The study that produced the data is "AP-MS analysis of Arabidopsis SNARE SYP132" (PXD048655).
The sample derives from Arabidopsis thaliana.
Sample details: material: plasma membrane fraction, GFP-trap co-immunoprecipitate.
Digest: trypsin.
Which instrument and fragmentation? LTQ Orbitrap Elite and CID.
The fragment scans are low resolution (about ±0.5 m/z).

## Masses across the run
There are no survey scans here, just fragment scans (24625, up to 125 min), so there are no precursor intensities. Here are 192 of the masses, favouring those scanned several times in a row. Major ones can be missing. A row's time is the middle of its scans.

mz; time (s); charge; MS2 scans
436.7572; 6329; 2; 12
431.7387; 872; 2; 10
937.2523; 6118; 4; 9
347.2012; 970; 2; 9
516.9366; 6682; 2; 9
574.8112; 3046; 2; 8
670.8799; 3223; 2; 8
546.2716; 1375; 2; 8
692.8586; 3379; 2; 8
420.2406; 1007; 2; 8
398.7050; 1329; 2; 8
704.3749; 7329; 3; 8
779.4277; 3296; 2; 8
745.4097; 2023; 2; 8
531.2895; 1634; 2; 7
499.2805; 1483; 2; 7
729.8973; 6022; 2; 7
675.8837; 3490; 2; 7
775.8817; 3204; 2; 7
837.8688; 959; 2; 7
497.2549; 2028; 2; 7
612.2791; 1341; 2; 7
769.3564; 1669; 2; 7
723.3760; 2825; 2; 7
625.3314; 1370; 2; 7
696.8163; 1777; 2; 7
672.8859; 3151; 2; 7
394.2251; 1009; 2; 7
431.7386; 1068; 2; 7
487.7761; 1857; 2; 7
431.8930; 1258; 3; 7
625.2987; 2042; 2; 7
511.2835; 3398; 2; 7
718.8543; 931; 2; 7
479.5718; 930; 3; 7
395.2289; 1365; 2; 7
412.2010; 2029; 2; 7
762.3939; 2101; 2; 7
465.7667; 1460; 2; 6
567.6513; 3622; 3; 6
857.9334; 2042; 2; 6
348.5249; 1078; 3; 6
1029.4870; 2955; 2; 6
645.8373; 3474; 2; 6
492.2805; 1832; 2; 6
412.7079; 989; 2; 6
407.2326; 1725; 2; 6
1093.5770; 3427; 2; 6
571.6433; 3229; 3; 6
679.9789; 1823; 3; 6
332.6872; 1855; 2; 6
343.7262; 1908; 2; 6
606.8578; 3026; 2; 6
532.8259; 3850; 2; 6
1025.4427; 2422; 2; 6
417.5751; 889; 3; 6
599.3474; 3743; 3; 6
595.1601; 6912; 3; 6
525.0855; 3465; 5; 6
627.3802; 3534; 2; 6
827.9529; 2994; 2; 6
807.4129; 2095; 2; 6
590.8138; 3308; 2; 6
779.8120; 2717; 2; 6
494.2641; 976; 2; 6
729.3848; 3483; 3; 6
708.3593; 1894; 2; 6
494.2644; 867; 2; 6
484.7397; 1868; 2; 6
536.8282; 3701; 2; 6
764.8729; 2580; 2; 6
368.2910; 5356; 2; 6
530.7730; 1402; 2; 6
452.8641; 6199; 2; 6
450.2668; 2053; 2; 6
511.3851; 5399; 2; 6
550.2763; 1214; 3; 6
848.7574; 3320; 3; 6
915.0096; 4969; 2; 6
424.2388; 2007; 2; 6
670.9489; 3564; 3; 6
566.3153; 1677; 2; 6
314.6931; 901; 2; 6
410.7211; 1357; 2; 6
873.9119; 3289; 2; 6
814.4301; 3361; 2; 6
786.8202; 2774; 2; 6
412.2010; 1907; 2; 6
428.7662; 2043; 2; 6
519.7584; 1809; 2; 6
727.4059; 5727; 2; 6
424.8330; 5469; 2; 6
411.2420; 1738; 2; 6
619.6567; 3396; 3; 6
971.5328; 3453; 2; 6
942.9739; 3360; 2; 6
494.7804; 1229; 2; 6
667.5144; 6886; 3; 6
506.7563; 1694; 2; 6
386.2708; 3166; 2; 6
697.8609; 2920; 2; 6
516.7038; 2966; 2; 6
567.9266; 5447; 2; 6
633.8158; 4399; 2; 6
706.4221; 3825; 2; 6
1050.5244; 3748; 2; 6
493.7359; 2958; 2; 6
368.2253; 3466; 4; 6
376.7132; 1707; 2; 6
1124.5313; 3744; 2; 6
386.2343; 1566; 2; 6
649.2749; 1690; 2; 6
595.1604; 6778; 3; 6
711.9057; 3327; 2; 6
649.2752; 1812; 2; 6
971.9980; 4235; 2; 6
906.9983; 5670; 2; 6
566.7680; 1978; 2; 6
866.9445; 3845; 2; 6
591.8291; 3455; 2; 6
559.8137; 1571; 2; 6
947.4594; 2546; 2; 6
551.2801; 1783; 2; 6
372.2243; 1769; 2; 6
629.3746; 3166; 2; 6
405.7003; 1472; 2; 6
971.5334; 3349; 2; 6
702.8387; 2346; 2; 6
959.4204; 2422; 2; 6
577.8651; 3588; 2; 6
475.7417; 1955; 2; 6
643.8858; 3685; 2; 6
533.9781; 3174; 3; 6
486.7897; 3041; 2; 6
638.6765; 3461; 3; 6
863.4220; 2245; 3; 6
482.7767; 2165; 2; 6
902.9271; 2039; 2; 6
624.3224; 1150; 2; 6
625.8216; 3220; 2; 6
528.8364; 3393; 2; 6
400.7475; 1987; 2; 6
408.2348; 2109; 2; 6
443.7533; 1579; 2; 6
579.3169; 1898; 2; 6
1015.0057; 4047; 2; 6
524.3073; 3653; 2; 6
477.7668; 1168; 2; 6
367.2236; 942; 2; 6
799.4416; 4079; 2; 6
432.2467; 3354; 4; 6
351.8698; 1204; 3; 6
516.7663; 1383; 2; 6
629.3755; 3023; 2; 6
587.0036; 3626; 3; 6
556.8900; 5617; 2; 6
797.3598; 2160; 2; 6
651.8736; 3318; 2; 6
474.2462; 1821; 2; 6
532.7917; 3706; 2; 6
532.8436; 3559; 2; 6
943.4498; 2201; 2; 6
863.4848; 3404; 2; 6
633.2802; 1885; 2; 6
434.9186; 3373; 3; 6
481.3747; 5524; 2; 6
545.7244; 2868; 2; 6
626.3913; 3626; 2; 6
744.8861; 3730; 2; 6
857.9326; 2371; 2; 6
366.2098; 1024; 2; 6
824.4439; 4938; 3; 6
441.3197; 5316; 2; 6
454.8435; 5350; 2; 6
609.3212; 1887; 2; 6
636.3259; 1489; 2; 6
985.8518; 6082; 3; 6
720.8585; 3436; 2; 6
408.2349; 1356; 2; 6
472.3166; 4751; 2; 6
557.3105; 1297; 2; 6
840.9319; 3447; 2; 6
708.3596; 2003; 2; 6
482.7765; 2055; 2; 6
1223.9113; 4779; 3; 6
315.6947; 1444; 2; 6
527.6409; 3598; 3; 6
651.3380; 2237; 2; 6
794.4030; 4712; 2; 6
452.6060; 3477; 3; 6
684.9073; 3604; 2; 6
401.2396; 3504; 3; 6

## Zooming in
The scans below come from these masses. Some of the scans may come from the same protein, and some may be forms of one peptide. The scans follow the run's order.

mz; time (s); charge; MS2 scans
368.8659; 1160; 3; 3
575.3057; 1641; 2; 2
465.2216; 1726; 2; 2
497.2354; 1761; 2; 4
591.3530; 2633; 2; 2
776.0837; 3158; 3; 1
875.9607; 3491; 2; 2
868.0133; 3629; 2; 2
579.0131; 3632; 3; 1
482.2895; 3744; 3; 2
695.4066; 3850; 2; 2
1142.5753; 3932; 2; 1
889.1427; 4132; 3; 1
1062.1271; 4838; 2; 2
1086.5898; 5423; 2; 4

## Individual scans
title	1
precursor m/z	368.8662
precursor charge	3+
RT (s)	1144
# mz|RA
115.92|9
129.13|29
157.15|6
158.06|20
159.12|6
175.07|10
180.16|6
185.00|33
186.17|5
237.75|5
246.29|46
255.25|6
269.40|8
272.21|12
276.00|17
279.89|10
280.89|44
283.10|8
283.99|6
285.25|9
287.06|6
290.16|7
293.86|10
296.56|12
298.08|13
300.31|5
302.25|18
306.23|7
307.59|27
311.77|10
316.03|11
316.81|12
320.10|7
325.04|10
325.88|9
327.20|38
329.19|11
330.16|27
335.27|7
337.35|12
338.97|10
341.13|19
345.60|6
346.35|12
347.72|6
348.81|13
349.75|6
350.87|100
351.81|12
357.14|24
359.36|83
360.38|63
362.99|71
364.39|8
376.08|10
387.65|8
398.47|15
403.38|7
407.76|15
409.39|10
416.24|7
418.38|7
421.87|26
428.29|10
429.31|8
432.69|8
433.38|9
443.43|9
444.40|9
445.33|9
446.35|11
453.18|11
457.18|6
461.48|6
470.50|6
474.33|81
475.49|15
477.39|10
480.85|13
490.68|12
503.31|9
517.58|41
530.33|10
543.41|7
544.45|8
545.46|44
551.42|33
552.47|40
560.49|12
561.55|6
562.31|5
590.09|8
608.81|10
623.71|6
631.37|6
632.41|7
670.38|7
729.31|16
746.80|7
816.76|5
Peak labels: 175.07 y1, 246.29 y2, 359.36 y3, 474.33 y4, 545.46 y5, 517.58 y9(2+), 446.35 b4, 560.49 b5, 280.89 b5(2+), 631.37 b6, 330.16 y6(2+) or b3-17, 362.99 precursor-18(3+), 475.49 y4 13C, 561.55 b5 13C
Peptide: AKM[+15.9949]VNADLAR (0.99)
Protein: Large ribosomal subunit protein uL4y (RPL4D, P49691) (or a close relative)

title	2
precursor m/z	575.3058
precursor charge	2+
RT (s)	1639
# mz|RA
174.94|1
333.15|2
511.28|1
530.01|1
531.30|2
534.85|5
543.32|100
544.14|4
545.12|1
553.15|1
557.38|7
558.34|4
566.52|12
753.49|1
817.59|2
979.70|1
Peak labels: 333.15 y3, 566.52 precursor-18(2+)
Peptide: RM[+15.9949]SLLAEASR (0.60); none of these (0.40)
Protein: Large ribosomal subunit protein uL4y (RPL4D, P49691), if the peptide is right

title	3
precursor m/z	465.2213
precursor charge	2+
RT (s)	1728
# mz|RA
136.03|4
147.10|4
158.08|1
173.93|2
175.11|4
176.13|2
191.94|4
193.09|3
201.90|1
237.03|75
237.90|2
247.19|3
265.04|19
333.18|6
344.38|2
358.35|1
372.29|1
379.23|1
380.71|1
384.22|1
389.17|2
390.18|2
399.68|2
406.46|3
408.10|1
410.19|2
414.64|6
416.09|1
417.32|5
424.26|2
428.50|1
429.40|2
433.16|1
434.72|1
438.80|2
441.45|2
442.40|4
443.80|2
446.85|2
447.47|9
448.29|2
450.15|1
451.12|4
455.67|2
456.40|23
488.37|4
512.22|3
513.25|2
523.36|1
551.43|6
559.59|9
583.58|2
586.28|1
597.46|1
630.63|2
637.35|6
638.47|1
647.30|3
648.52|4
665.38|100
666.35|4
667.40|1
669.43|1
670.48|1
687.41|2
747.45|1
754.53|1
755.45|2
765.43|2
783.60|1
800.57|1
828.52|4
Peak labels: 147.10 y1, 551.43 y4, 665.38 y5, 828.52 y6, 265.04 b2, 647.30 y5-18, 247.19 b2-18, 237.03 a2, 456.40 precursor-18(2+), 136.03 imm Y
Peptide: TYNW[+31.9898]SVK (0.90)
Protein: Large ribosomal subunit protein eL37y (RPL37B, Q43292) (or a close relative)

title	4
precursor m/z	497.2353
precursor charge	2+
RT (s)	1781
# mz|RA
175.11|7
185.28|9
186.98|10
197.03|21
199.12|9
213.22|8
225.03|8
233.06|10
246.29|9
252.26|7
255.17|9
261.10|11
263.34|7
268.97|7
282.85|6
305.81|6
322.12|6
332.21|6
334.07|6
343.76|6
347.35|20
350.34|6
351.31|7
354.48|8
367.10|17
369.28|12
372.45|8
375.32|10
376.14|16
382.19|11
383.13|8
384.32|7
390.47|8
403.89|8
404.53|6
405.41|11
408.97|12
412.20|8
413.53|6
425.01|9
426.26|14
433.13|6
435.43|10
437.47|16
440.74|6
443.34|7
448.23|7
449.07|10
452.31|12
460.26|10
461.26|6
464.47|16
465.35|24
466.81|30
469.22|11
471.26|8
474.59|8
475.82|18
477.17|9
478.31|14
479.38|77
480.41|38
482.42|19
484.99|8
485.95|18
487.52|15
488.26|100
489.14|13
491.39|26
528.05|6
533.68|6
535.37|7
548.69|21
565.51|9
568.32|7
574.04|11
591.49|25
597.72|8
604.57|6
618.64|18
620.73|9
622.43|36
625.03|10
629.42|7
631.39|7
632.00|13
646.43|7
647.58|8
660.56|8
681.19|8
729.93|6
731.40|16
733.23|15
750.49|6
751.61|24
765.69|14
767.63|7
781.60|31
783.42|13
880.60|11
Peak labels: 175.11 y1, 246.29 y2, 347.35 y3, 565.51 y4, 622.43 y5, 751.61 y6, 372.45 b3, 629.42 b5-18, 488.26 precursor-18(2+)
Peptide: EIEGW[+31.9898]TAR (0.85); none of these (0.15)
Protein: Small ribosomal subunit protein uS8z/uS8w (RPS15AA, P42798) (or a close relative)

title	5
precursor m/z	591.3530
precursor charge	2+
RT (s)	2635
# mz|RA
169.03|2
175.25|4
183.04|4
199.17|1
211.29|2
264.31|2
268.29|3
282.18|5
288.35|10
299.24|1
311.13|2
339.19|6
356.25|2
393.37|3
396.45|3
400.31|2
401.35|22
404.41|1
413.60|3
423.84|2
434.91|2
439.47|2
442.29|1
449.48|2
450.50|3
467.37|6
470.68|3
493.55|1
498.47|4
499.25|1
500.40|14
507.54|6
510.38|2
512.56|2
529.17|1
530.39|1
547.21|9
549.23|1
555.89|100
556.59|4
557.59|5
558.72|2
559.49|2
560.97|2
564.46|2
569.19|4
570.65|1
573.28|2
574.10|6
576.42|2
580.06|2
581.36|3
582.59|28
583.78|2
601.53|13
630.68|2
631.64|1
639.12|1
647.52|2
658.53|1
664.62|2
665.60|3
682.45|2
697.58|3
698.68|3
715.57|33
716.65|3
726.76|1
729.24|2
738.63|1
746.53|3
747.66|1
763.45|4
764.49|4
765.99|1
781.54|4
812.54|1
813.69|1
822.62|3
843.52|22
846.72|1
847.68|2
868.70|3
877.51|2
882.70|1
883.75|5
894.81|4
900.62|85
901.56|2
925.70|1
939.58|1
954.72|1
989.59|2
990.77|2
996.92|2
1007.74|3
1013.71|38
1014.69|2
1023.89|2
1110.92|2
Peak labels: 175.25 y1, 288.35 y2, 401.35 y3, 500.40 y4, 601.53 y5, 715.57 y6, 843.52 y7, 900.62 y8, 1013.71 y9, 507.54 y9(2+), 555.89 y10(2+), 282.18 b3, 467.37 b5, 581.36 b6, 682.45 b7, 781.54 b8, 1007.74 b10, 697.58 y6-18, 547.21 y10-18(2+), 264.31 b3-18, 564.46 b6-17, 763.45 b8-18, 764.49 b8-17, 582.59 precursor-18(2+), 716.65 y6 13C, 901.56 y8 13C, 1014.69 y9 13C
Peptide: APLGQNTVLLR (0.99)
Protein: Large ribosomal subunit protein eL18x (RPL18C, Q940B0) (or a close relative)

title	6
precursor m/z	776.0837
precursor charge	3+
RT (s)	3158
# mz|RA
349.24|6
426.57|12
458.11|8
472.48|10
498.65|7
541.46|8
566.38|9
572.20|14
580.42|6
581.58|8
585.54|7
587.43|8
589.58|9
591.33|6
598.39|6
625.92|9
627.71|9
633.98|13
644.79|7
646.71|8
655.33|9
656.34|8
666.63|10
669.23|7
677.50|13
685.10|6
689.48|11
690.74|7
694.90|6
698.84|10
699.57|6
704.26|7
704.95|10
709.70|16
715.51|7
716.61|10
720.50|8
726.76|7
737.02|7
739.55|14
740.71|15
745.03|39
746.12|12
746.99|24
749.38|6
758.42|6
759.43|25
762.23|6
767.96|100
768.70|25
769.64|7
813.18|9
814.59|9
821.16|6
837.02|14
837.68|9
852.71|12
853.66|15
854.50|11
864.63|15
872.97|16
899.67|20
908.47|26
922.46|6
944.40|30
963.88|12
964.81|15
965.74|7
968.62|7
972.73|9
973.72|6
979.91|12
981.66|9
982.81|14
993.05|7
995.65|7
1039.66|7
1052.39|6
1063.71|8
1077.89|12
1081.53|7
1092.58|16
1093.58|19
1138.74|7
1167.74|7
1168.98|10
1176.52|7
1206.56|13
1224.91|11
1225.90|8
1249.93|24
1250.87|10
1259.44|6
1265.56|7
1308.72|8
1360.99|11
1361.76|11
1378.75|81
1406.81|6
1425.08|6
Peak labels: 598.39 y4, 655.33 y5, 872.97 y16(2+), 581.58 b6
Peptide: GLAILLGMGEASALLFLGEM[+15.9949]FR via the M+1 peak (0.35); none of these (0.65)
Protein: hypothetical protein (AT9943_LOCUS15776, A0A7G2EXV3), if the peptide is right

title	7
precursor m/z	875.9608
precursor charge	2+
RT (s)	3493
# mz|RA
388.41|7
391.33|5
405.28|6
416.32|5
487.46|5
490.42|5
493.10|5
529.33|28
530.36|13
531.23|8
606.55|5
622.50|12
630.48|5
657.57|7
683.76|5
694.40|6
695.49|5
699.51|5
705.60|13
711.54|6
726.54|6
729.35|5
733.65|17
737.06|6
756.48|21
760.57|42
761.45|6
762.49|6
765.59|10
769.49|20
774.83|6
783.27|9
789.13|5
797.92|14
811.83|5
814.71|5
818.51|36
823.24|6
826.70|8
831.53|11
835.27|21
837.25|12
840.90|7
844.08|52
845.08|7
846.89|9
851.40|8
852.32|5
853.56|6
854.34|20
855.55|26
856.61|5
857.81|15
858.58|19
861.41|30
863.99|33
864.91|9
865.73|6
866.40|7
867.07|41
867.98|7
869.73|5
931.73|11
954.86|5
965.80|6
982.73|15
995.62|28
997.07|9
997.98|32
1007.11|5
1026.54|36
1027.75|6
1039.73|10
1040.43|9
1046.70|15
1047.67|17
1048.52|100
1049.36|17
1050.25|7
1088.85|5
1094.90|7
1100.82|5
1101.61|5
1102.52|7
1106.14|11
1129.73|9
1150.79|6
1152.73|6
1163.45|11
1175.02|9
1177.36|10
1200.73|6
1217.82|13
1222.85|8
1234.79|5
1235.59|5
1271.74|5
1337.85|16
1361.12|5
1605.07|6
Peak labels: 622.50 y6, 769.49 y7, 995.62 y9, 1222.85 y11, 1337.85 y12, 733.65 y13(2+), 797.92 y14(2+), 529.33 b5, 756.48 b7, 982.73 b9, 1129.73 b10, 1200.73 b11, 1271.74 b12, 867.07 precursor-18(2+), 530.36 b5 13C
Peptide: GVEKDQVLLFAAM[+15.9949]ASR (0.99)
Protein: ATPase 1, plasma membrane-type (AHA1, P20649) (or a close relative)

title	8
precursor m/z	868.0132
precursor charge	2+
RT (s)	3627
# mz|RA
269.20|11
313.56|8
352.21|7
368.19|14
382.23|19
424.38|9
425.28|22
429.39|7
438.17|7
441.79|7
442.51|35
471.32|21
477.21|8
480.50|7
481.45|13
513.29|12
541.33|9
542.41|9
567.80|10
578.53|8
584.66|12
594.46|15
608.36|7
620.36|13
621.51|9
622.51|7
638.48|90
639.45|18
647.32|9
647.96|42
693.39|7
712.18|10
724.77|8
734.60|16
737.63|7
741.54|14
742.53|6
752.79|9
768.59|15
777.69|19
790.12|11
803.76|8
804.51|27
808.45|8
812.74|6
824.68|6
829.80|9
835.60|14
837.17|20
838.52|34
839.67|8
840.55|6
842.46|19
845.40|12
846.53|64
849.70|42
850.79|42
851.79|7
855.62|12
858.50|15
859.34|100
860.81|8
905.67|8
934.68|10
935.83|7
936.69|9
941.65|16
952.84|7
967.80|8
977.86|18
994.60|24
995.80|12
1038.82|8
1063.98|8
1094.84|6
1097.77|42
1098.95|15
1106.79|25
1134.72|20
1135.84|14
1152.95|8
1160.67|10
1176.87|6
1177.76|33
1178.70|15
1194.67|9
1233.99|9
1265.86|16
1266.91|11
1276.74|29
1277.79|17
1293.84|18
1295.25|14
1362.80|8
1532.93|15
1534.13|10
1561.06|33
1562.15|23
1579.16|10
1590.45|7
Peak labels: 638.48 y6, 994.60 y9, 712.18 y13(2+), 768.59 y14(2+), 741.54 b7, 842.46 b8, 941.65 b9, 1097.77 b10, 1561.06 b15, 1106.79 y10-17, 594.46 b6-18, 824.68 b8-18, 513.29 a5, 424.38 b4-18 or y4-18, 425.28 b4-17 or y4-17, 442.51 y4 or b4, 541.33 y5 or b5, 1177.76 b11-17 or y11-17, 1194.67 b11 or y11, 1276.74 b12-17 or y12-17, 1293.84 y12 or b12, 859.34 precursor-18(2+), 639.45 y6 13C, 742.53 b7 13C, 995.80 y9 13C, 1098.95 b10 13C, 1562.15 b15 13C
Peptide: KAIEVAETVRPVPGLR (0.99)
Protein: Large ribosomal subunit protein bL19cy (At5g47190, Q8RXX5)

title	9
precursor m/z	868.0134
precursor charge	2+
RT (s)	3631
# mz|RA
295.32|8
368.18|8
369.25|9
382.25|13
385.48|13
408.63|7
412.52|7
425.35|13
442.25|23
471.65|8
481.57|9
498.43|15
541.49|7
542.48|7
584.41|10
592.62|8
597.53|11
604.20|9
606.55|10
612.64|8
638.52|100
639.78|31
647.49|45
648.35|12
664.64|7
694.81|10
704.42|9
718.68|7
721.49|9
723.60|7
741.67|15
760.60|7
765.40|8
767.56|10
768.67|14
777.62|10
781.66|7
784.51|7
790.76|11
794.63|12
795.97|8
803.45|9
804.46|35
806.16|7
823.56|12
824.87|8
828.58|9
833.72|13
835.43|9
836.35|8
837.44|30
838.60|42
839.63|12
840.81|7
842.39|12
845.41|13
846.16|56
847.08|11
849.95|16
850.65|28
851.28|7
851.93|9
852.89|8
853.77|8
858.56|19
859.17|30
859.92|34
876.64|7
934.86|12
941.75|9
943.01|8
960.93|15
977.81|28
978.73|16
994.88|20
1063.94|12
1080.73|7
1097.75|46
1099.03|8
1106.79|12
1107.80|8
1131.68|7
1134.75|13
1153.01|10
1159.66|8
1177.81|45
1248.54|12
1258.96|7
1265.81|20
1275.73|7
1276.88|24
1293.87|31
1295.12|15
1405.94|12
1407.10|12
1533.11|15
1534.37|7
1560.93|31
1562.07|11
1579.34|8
The same precursor as scan 8 and at about the same time. Recurring here: that scan's b9, b10, b15, y6 and y14(2+).
Peak labels: 638.52 y6, 794.63 y7, 1293.87 y12, 768.67 y14(2+), 804.46 y15(2+), 612.64 b6, 941.75 b9, 1097.75 b10, 1560.93 b15, 876.64 y8-17, 295.32 b3-18, 723.60 b7-18, 1080.73 b10-17, 584.41 a6, 1265.81 a12, 425.35 b4-17 or y4-17, 442.25 y4 or b4, 647.49 y12(2+) or b12(2+), 1177.81 y11-17 or b11-17, 1276.88 y12-17 or b12-17, 859.17 precursor-18(2+), 859.92 precursor-17(2+), 1562.07 b15 13C
Peptide: KAIEVAETVRPVPGLR (0.99)
Protein: Large ribosomal subunit protein bL19cy (At5g47190, Q8RXX5)

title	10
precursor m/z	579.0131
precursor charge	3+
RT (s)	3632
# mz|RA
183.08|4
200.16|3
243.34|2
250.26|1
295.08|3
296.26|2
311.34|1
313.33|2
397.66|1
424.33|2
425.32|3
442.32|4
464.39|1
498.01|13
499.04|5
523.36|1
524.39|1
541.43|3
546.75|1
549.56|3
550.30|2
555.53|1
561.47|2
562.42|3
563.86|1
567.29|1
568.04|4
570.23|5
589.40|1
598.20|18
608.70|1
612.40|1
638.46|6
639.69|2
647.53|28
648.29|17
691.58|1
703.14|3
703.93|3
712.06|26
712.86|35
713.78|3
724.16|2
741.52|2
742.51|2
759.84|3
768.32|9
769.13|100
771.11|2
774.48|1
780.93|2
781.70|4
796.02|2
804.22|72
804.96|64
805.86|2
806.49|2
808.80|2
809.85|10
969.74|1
Peak labels: 498.01 y9(2+), 562.42 y10(2+), 712.06 y13(2+), 768.32 y14(2+), 804.22 y15(2+), 200.16 b2, 549.56 b10(2+), 703.14 y13-18(2+), 183.08 b2-17, 598.20 y11(2+) or b11(2+), 647.53 y12(2+) or b12(2+)
Peptide: KAIEVAETVRPVPGLR (0.99)
Protein: Large ribosomal subunit protein bL19cy (At5g47190, Q8RXX5)

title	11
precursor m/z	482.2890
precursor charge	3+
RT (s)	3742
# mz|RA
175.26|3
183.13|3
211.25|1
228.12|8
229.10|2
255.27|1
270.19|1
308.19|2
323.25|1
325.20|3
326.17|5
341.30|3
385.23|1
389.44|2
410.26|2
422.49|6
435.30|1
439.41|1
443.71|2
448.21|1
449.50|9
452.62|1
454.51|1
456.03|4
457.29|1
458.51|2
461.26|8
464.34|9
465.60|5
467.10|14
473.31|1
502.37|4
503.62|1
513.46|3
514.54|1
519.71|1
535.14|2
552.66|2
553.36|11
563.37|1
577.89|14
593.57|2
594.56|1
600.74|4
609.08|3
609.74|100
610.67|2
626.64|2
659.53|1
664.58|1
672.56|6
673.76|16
Peak labels: 502.37 y4, 672.56 y6, 467.10 y8(2+), 609.74 y11(2+), 673.76 y12(2+), 449.50 y12(3+), 228.12 b2, 341.30 b3, 513.46 b5, 514.54 b5 13C
Peptide: VKLGDIM[+15.9949]GLLNKK (0.99)
Protein: Large ribosomal subunit protein bL19cy (At5g47190, Q8RXX5)

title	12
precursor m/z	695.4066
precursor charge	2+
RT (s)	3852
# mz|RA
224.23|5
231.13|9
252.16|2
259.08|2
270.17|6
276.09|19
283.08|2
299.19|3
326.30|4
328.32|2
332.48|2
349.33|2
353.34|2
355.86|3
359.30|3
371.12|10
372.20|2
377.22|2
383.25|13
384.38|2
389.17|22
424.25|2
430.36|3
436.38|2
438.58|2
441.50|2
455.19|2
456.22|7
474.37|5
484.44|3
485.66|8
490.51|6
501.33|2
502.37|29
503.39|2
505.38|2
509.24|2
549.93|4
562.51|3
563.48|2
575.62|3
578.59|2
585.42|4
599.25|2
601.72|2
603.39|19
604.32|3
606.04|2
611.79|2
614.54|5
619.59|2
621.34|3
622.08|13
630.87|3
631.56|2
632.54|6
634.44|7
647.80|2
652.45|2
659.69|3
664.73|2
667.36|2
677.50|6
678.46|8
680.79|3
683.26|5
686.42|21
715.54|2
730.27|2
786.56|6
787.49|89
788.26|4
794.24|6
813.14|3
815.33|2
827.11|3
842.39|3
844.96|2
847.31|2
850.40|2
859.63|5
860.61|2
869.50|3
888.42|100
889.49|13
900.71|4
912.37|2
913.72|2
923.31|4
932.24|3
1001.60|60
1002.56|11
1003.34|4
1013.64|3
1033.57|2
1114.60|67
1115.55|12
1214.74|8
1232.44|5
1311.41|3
Peak labels: 377.22 y3, 787.49 y7, 888.42 y8, 1001.60 y9, 501.33 y9(2+), 1114.60 y10, 622.08 y11(2+), 276.09 b2, 389.17 b3, 502.37 b4, 900.71 b8, 1013.64 b9, 259.08 b2-17, 371.12 b3-18, 484.44 b4-18, 474.37 a4, 603.39 y5 or b5, 686.42 precursor-18(2+), 503.39 b4 13C, 889.49 y8 13C, 1002.56 y9 13C, 1115.55 y10 13C
Peptide: FKLITPSILSDR (0.99)
Protein: Small ribosomal subunit protein eS25w (RPS25E, Q9T029) (or a close relative)

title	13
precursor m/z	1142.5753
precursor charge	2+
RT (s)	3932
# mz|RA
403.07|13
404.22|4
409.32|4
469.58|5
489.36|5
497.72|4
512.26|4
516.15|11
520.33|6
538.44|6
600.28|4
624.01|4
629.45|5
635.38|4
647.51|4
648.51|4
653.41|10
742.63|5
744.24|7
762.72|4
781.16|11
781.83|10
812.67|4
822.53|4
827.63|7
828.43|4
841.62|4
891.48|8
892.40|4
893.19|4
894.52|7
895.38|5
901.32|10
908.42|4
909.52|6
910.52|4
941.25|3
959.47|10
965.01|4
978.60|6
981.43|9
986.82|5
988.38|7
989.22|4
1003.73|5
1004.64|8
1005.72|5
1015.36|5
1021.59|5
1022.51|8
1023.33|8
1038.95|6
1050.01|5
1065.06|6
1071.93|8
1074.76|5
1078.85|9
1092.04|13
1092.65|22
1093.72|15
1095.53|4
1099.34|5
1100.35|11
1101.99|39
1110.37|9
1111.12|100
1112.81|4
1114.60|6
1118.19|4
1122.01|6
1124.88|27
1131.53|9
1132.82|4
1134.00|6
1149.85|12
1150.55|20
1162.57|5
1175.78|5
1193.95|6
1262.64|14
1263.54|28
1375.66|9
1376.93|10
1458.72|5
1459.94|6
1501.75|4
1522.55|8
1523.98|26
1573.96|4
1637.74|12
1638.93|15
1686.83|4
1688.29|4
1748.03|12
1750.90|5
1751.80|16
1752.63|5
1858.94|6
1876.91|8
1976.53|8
Peak labels: 409.32 y3, 538.44 y4, 653.41 y5, 781.16 y6, 894.52 y7, 1092.65 y9, 1149.85 y10, 1262.64 y11, 1375.66 y12, 1637.74 y14, 1750.90 y15, 647.51 b5, 909.52 b7, 1022.51 b8, 520.33 y4-18, 635.38 y5-18, 978.60 y8-17, 1074.76 y9-18, 1131.53 y10-18, 403.07 b3-18, 516.15 b4-18, 629.45 b5-18, 891.48 b7-18, 1004.64 b8-18, 1175.78 b10-17, 1858.94 b16-17, 910.52 b7 13C, 1093.72 y9 13C, 1638.93 y14 13C
Peptide: EYQIIDM[+15.9949]LIGPTLKDEVM[+31.9898]K (0.85); none of these (0.15)
Protein: Small ribosomal subunit protein uS5x (RPS2C, P49688)

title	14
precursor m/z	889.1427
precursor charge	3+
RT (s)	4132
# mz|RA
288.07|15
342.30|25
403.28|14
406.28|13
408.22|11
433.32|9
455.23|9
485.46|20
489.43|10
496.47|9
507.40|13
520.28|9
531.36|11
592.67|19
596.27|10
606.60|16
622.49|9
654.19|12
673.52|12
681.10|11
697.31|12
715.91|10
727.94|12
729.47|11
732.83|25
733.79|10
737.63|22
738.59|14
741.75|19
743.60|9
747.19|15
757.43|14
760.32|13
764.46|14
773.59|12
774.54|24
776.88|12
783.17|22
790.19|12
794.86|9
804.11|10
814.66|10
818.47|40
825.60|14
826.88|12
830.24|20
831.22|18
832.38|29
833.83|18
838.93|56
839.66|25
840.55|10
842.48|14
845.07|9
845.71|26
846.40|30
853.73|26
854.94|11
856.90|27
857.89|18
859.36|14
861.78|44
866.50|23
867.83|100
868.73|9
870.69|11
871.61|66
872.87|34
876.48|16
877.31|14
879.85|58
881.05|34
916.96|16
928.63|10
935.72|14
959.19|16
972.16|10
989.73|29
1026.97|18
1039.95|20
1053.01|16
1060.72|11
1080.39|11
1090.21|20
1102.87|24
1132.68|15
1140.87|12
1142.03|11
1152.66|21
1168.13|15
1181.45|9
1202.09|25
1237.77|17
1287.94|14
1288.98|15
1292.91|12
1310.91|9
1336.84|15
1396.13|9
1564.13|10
Peak labels: 403.28 y3, 833.83 y7, 989.73 y9, 1102.87 y10, 1202.09 y11, 872.87 y16(2+), 342.30 b3, 489.43 b4, 737.63 b6, 1152.66 b10, 1564.13 b14, 838.93 b15(2+), 879.85 b16-18(2+)
Peptide: LVEFM[+15.9949]TGKDDKIAVLVGTITDDLR (0.98)
Protein: Large ribosomal subunit protein eL18x (RPL18C, Q940B0)

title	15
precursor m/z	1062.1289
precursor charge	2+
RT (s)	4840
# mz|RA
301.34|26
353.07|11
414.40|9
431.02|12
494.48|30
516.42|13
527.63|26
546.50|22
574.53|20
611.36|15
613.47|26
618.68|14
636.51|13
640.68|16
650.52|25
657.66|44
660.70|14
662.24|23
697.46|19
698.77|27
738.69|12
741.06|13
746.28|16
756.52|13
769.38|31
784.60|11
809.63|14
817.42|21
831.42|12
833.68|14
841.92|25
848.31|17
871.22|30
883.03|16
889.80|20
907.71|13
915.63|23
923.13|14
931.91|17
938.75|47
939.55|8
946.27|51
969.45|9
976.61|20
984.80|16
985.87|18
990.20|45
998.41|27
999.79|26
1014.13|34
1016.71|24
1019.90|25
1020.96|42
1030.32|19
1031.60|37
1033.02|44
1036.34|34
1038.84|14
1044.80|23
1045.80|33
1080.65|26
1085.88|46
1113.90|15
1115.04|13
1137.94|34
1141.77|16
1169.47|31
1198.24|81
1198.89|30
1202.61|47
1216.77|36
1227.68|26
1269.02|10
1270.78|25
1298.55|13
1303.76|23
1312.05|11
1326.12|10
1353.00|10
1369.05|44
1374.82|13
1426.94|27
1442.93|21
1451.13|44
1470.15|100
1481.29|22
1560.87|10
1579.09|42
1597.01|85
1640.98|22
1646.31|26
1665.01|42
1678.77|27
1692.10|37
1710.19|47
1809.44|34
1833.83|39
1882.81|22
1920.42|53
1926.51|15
Peak labels: 414.40 y4, 527.63 y5, 697.46 y7, 938.75 y9, 1085.88 y10, 1198.89 y11, 1312.05 y12, 1470.15 y14, 1038.84 b10, 1426.94 b13, 1597.01 b15, 1710.19 b16, 1920.42 b18, 636.51 b6-18, 907.71 b9-18, 1579.09 b15-18, 1692.10 b16-18, 784.60 a8
Peptide: TQPLTISAILM[+15.9949]QIAVLPIGK (0.99)
Protein: Oligopeptide transporter 3 (OPT3, O23482)

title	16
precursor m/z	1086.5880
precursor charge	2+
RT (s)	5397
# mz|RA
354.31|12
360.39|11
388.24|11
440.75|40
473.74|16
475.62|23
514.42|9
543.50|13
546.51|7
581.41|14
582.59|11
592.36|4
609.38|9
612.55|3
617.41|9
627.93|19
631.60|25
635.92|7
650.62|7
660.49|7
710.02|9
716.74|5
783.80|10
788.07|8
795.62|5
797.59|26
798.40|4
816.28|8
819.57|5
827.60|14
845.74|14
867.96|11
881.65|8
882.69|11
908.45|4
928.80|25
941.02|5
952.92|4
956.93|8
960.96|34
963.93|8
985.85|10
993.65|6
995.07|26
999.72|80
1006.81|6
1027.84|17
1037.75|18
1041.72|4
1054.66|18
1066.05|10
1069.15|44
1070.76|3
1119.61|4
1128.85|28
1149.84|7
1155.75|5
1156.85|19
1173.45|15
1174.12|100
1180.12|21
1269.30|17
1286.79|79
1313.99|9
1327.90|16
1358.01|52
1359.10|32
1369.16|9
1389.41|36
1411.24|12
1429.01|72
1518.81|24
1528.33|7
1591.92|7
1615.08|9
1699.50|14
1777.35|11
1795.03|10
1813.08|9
Peak labels: 360.39 y4, 631.60 y7, 845.74 y9, 960.96 y10, 1286.79 y13, 1358.01 y14, 1429.01 y15, 999.72 b10, 1327.90 b13, 1813.08 b18, 827.60 y9-18, 1155.75 y12-18, 1156.85 y12-17, 514.42 b5-18, 797.59 b8-18, 716.74 a7, 1070.76 a11, 798.40 b8-18 13C, 1359.10 y14 13C
Peptide: VGLDM[+15.9949]LVAALVNDTIGTLAGGR (0.90)
Protein: Hexokinase-2 (HXK2, P93834)

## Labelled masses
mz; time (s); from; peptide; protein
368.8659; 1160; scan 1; AKM[+15.9949]VNADLAR; RPL4D (or a close relative)
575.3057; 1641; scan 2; RM[+15.9949]SLLAEASR (uncertain); RPL4D, if the peptide is right
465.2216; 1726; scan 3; TYNW[+31.9898]SVK; RPL37B (or a close relative)
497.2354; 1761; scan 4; EIEGW[+31.9898]TAR; RPS15AA (or a close relative)
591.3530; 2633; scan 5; APLGQNTVLLR; RPL18C (or a close relative)
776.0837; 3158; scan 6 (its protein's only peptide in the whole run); GLAILLGMGEASALLFLGEM[+15.9949]FR via the M+1 peak (only a guess); hypothetical protein (A0A7G2EXV3), if the peptide is right (rests on one peptide)
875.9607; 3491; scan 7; GVEKDQVLLFAAM[+15.9949]ASR; AHA1 (or a close relative)
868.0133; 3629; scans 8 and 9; KAIEVAETVRPVPGLR; At5g47190
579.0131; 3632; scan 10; KAIEVAETVRPVPGLR; At5g47190
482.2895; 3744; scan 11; VKLGDIM[+15.9949]GLLNKK; At5g47190
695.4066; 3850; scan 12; FKLITPSILSDR; RPS25E (or a close relative)
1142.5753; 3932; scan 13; EYQIIDM[+15.9949]LIGPTLKDEVM[+31.9898]K; RPS2C
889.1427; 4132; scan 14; LVEFM[+15.9949]TGKDDKIAVLVGTITDDLR; RPL18C
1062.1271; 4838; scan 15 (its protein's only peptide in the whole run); TQPLTISAILM[+15.9949]QIAVLPIGK; OPT3 (rests on one peptide)
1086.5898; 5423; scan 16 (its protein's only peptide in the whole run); VGLDM[+15.9949]LVAALVNDTIGTLAGGR; HXK2 (rests on one peptide)

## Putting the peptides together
- Scans 5 and 14: 2 peptides of Large ribosomal subunit protein eL18x (RPL18C, Q940B0). These scans cover residues 67-90 and 129-139 of its 187 residues. 1 of the peptides could also come from a close relative.
- Scans 8, 9, 10 and 11: 2 peptides of Large ribosomal subunit protein bL19cy (At5g47190, Q8RXX5). These scans cover residues 113-140 of its 229 residues.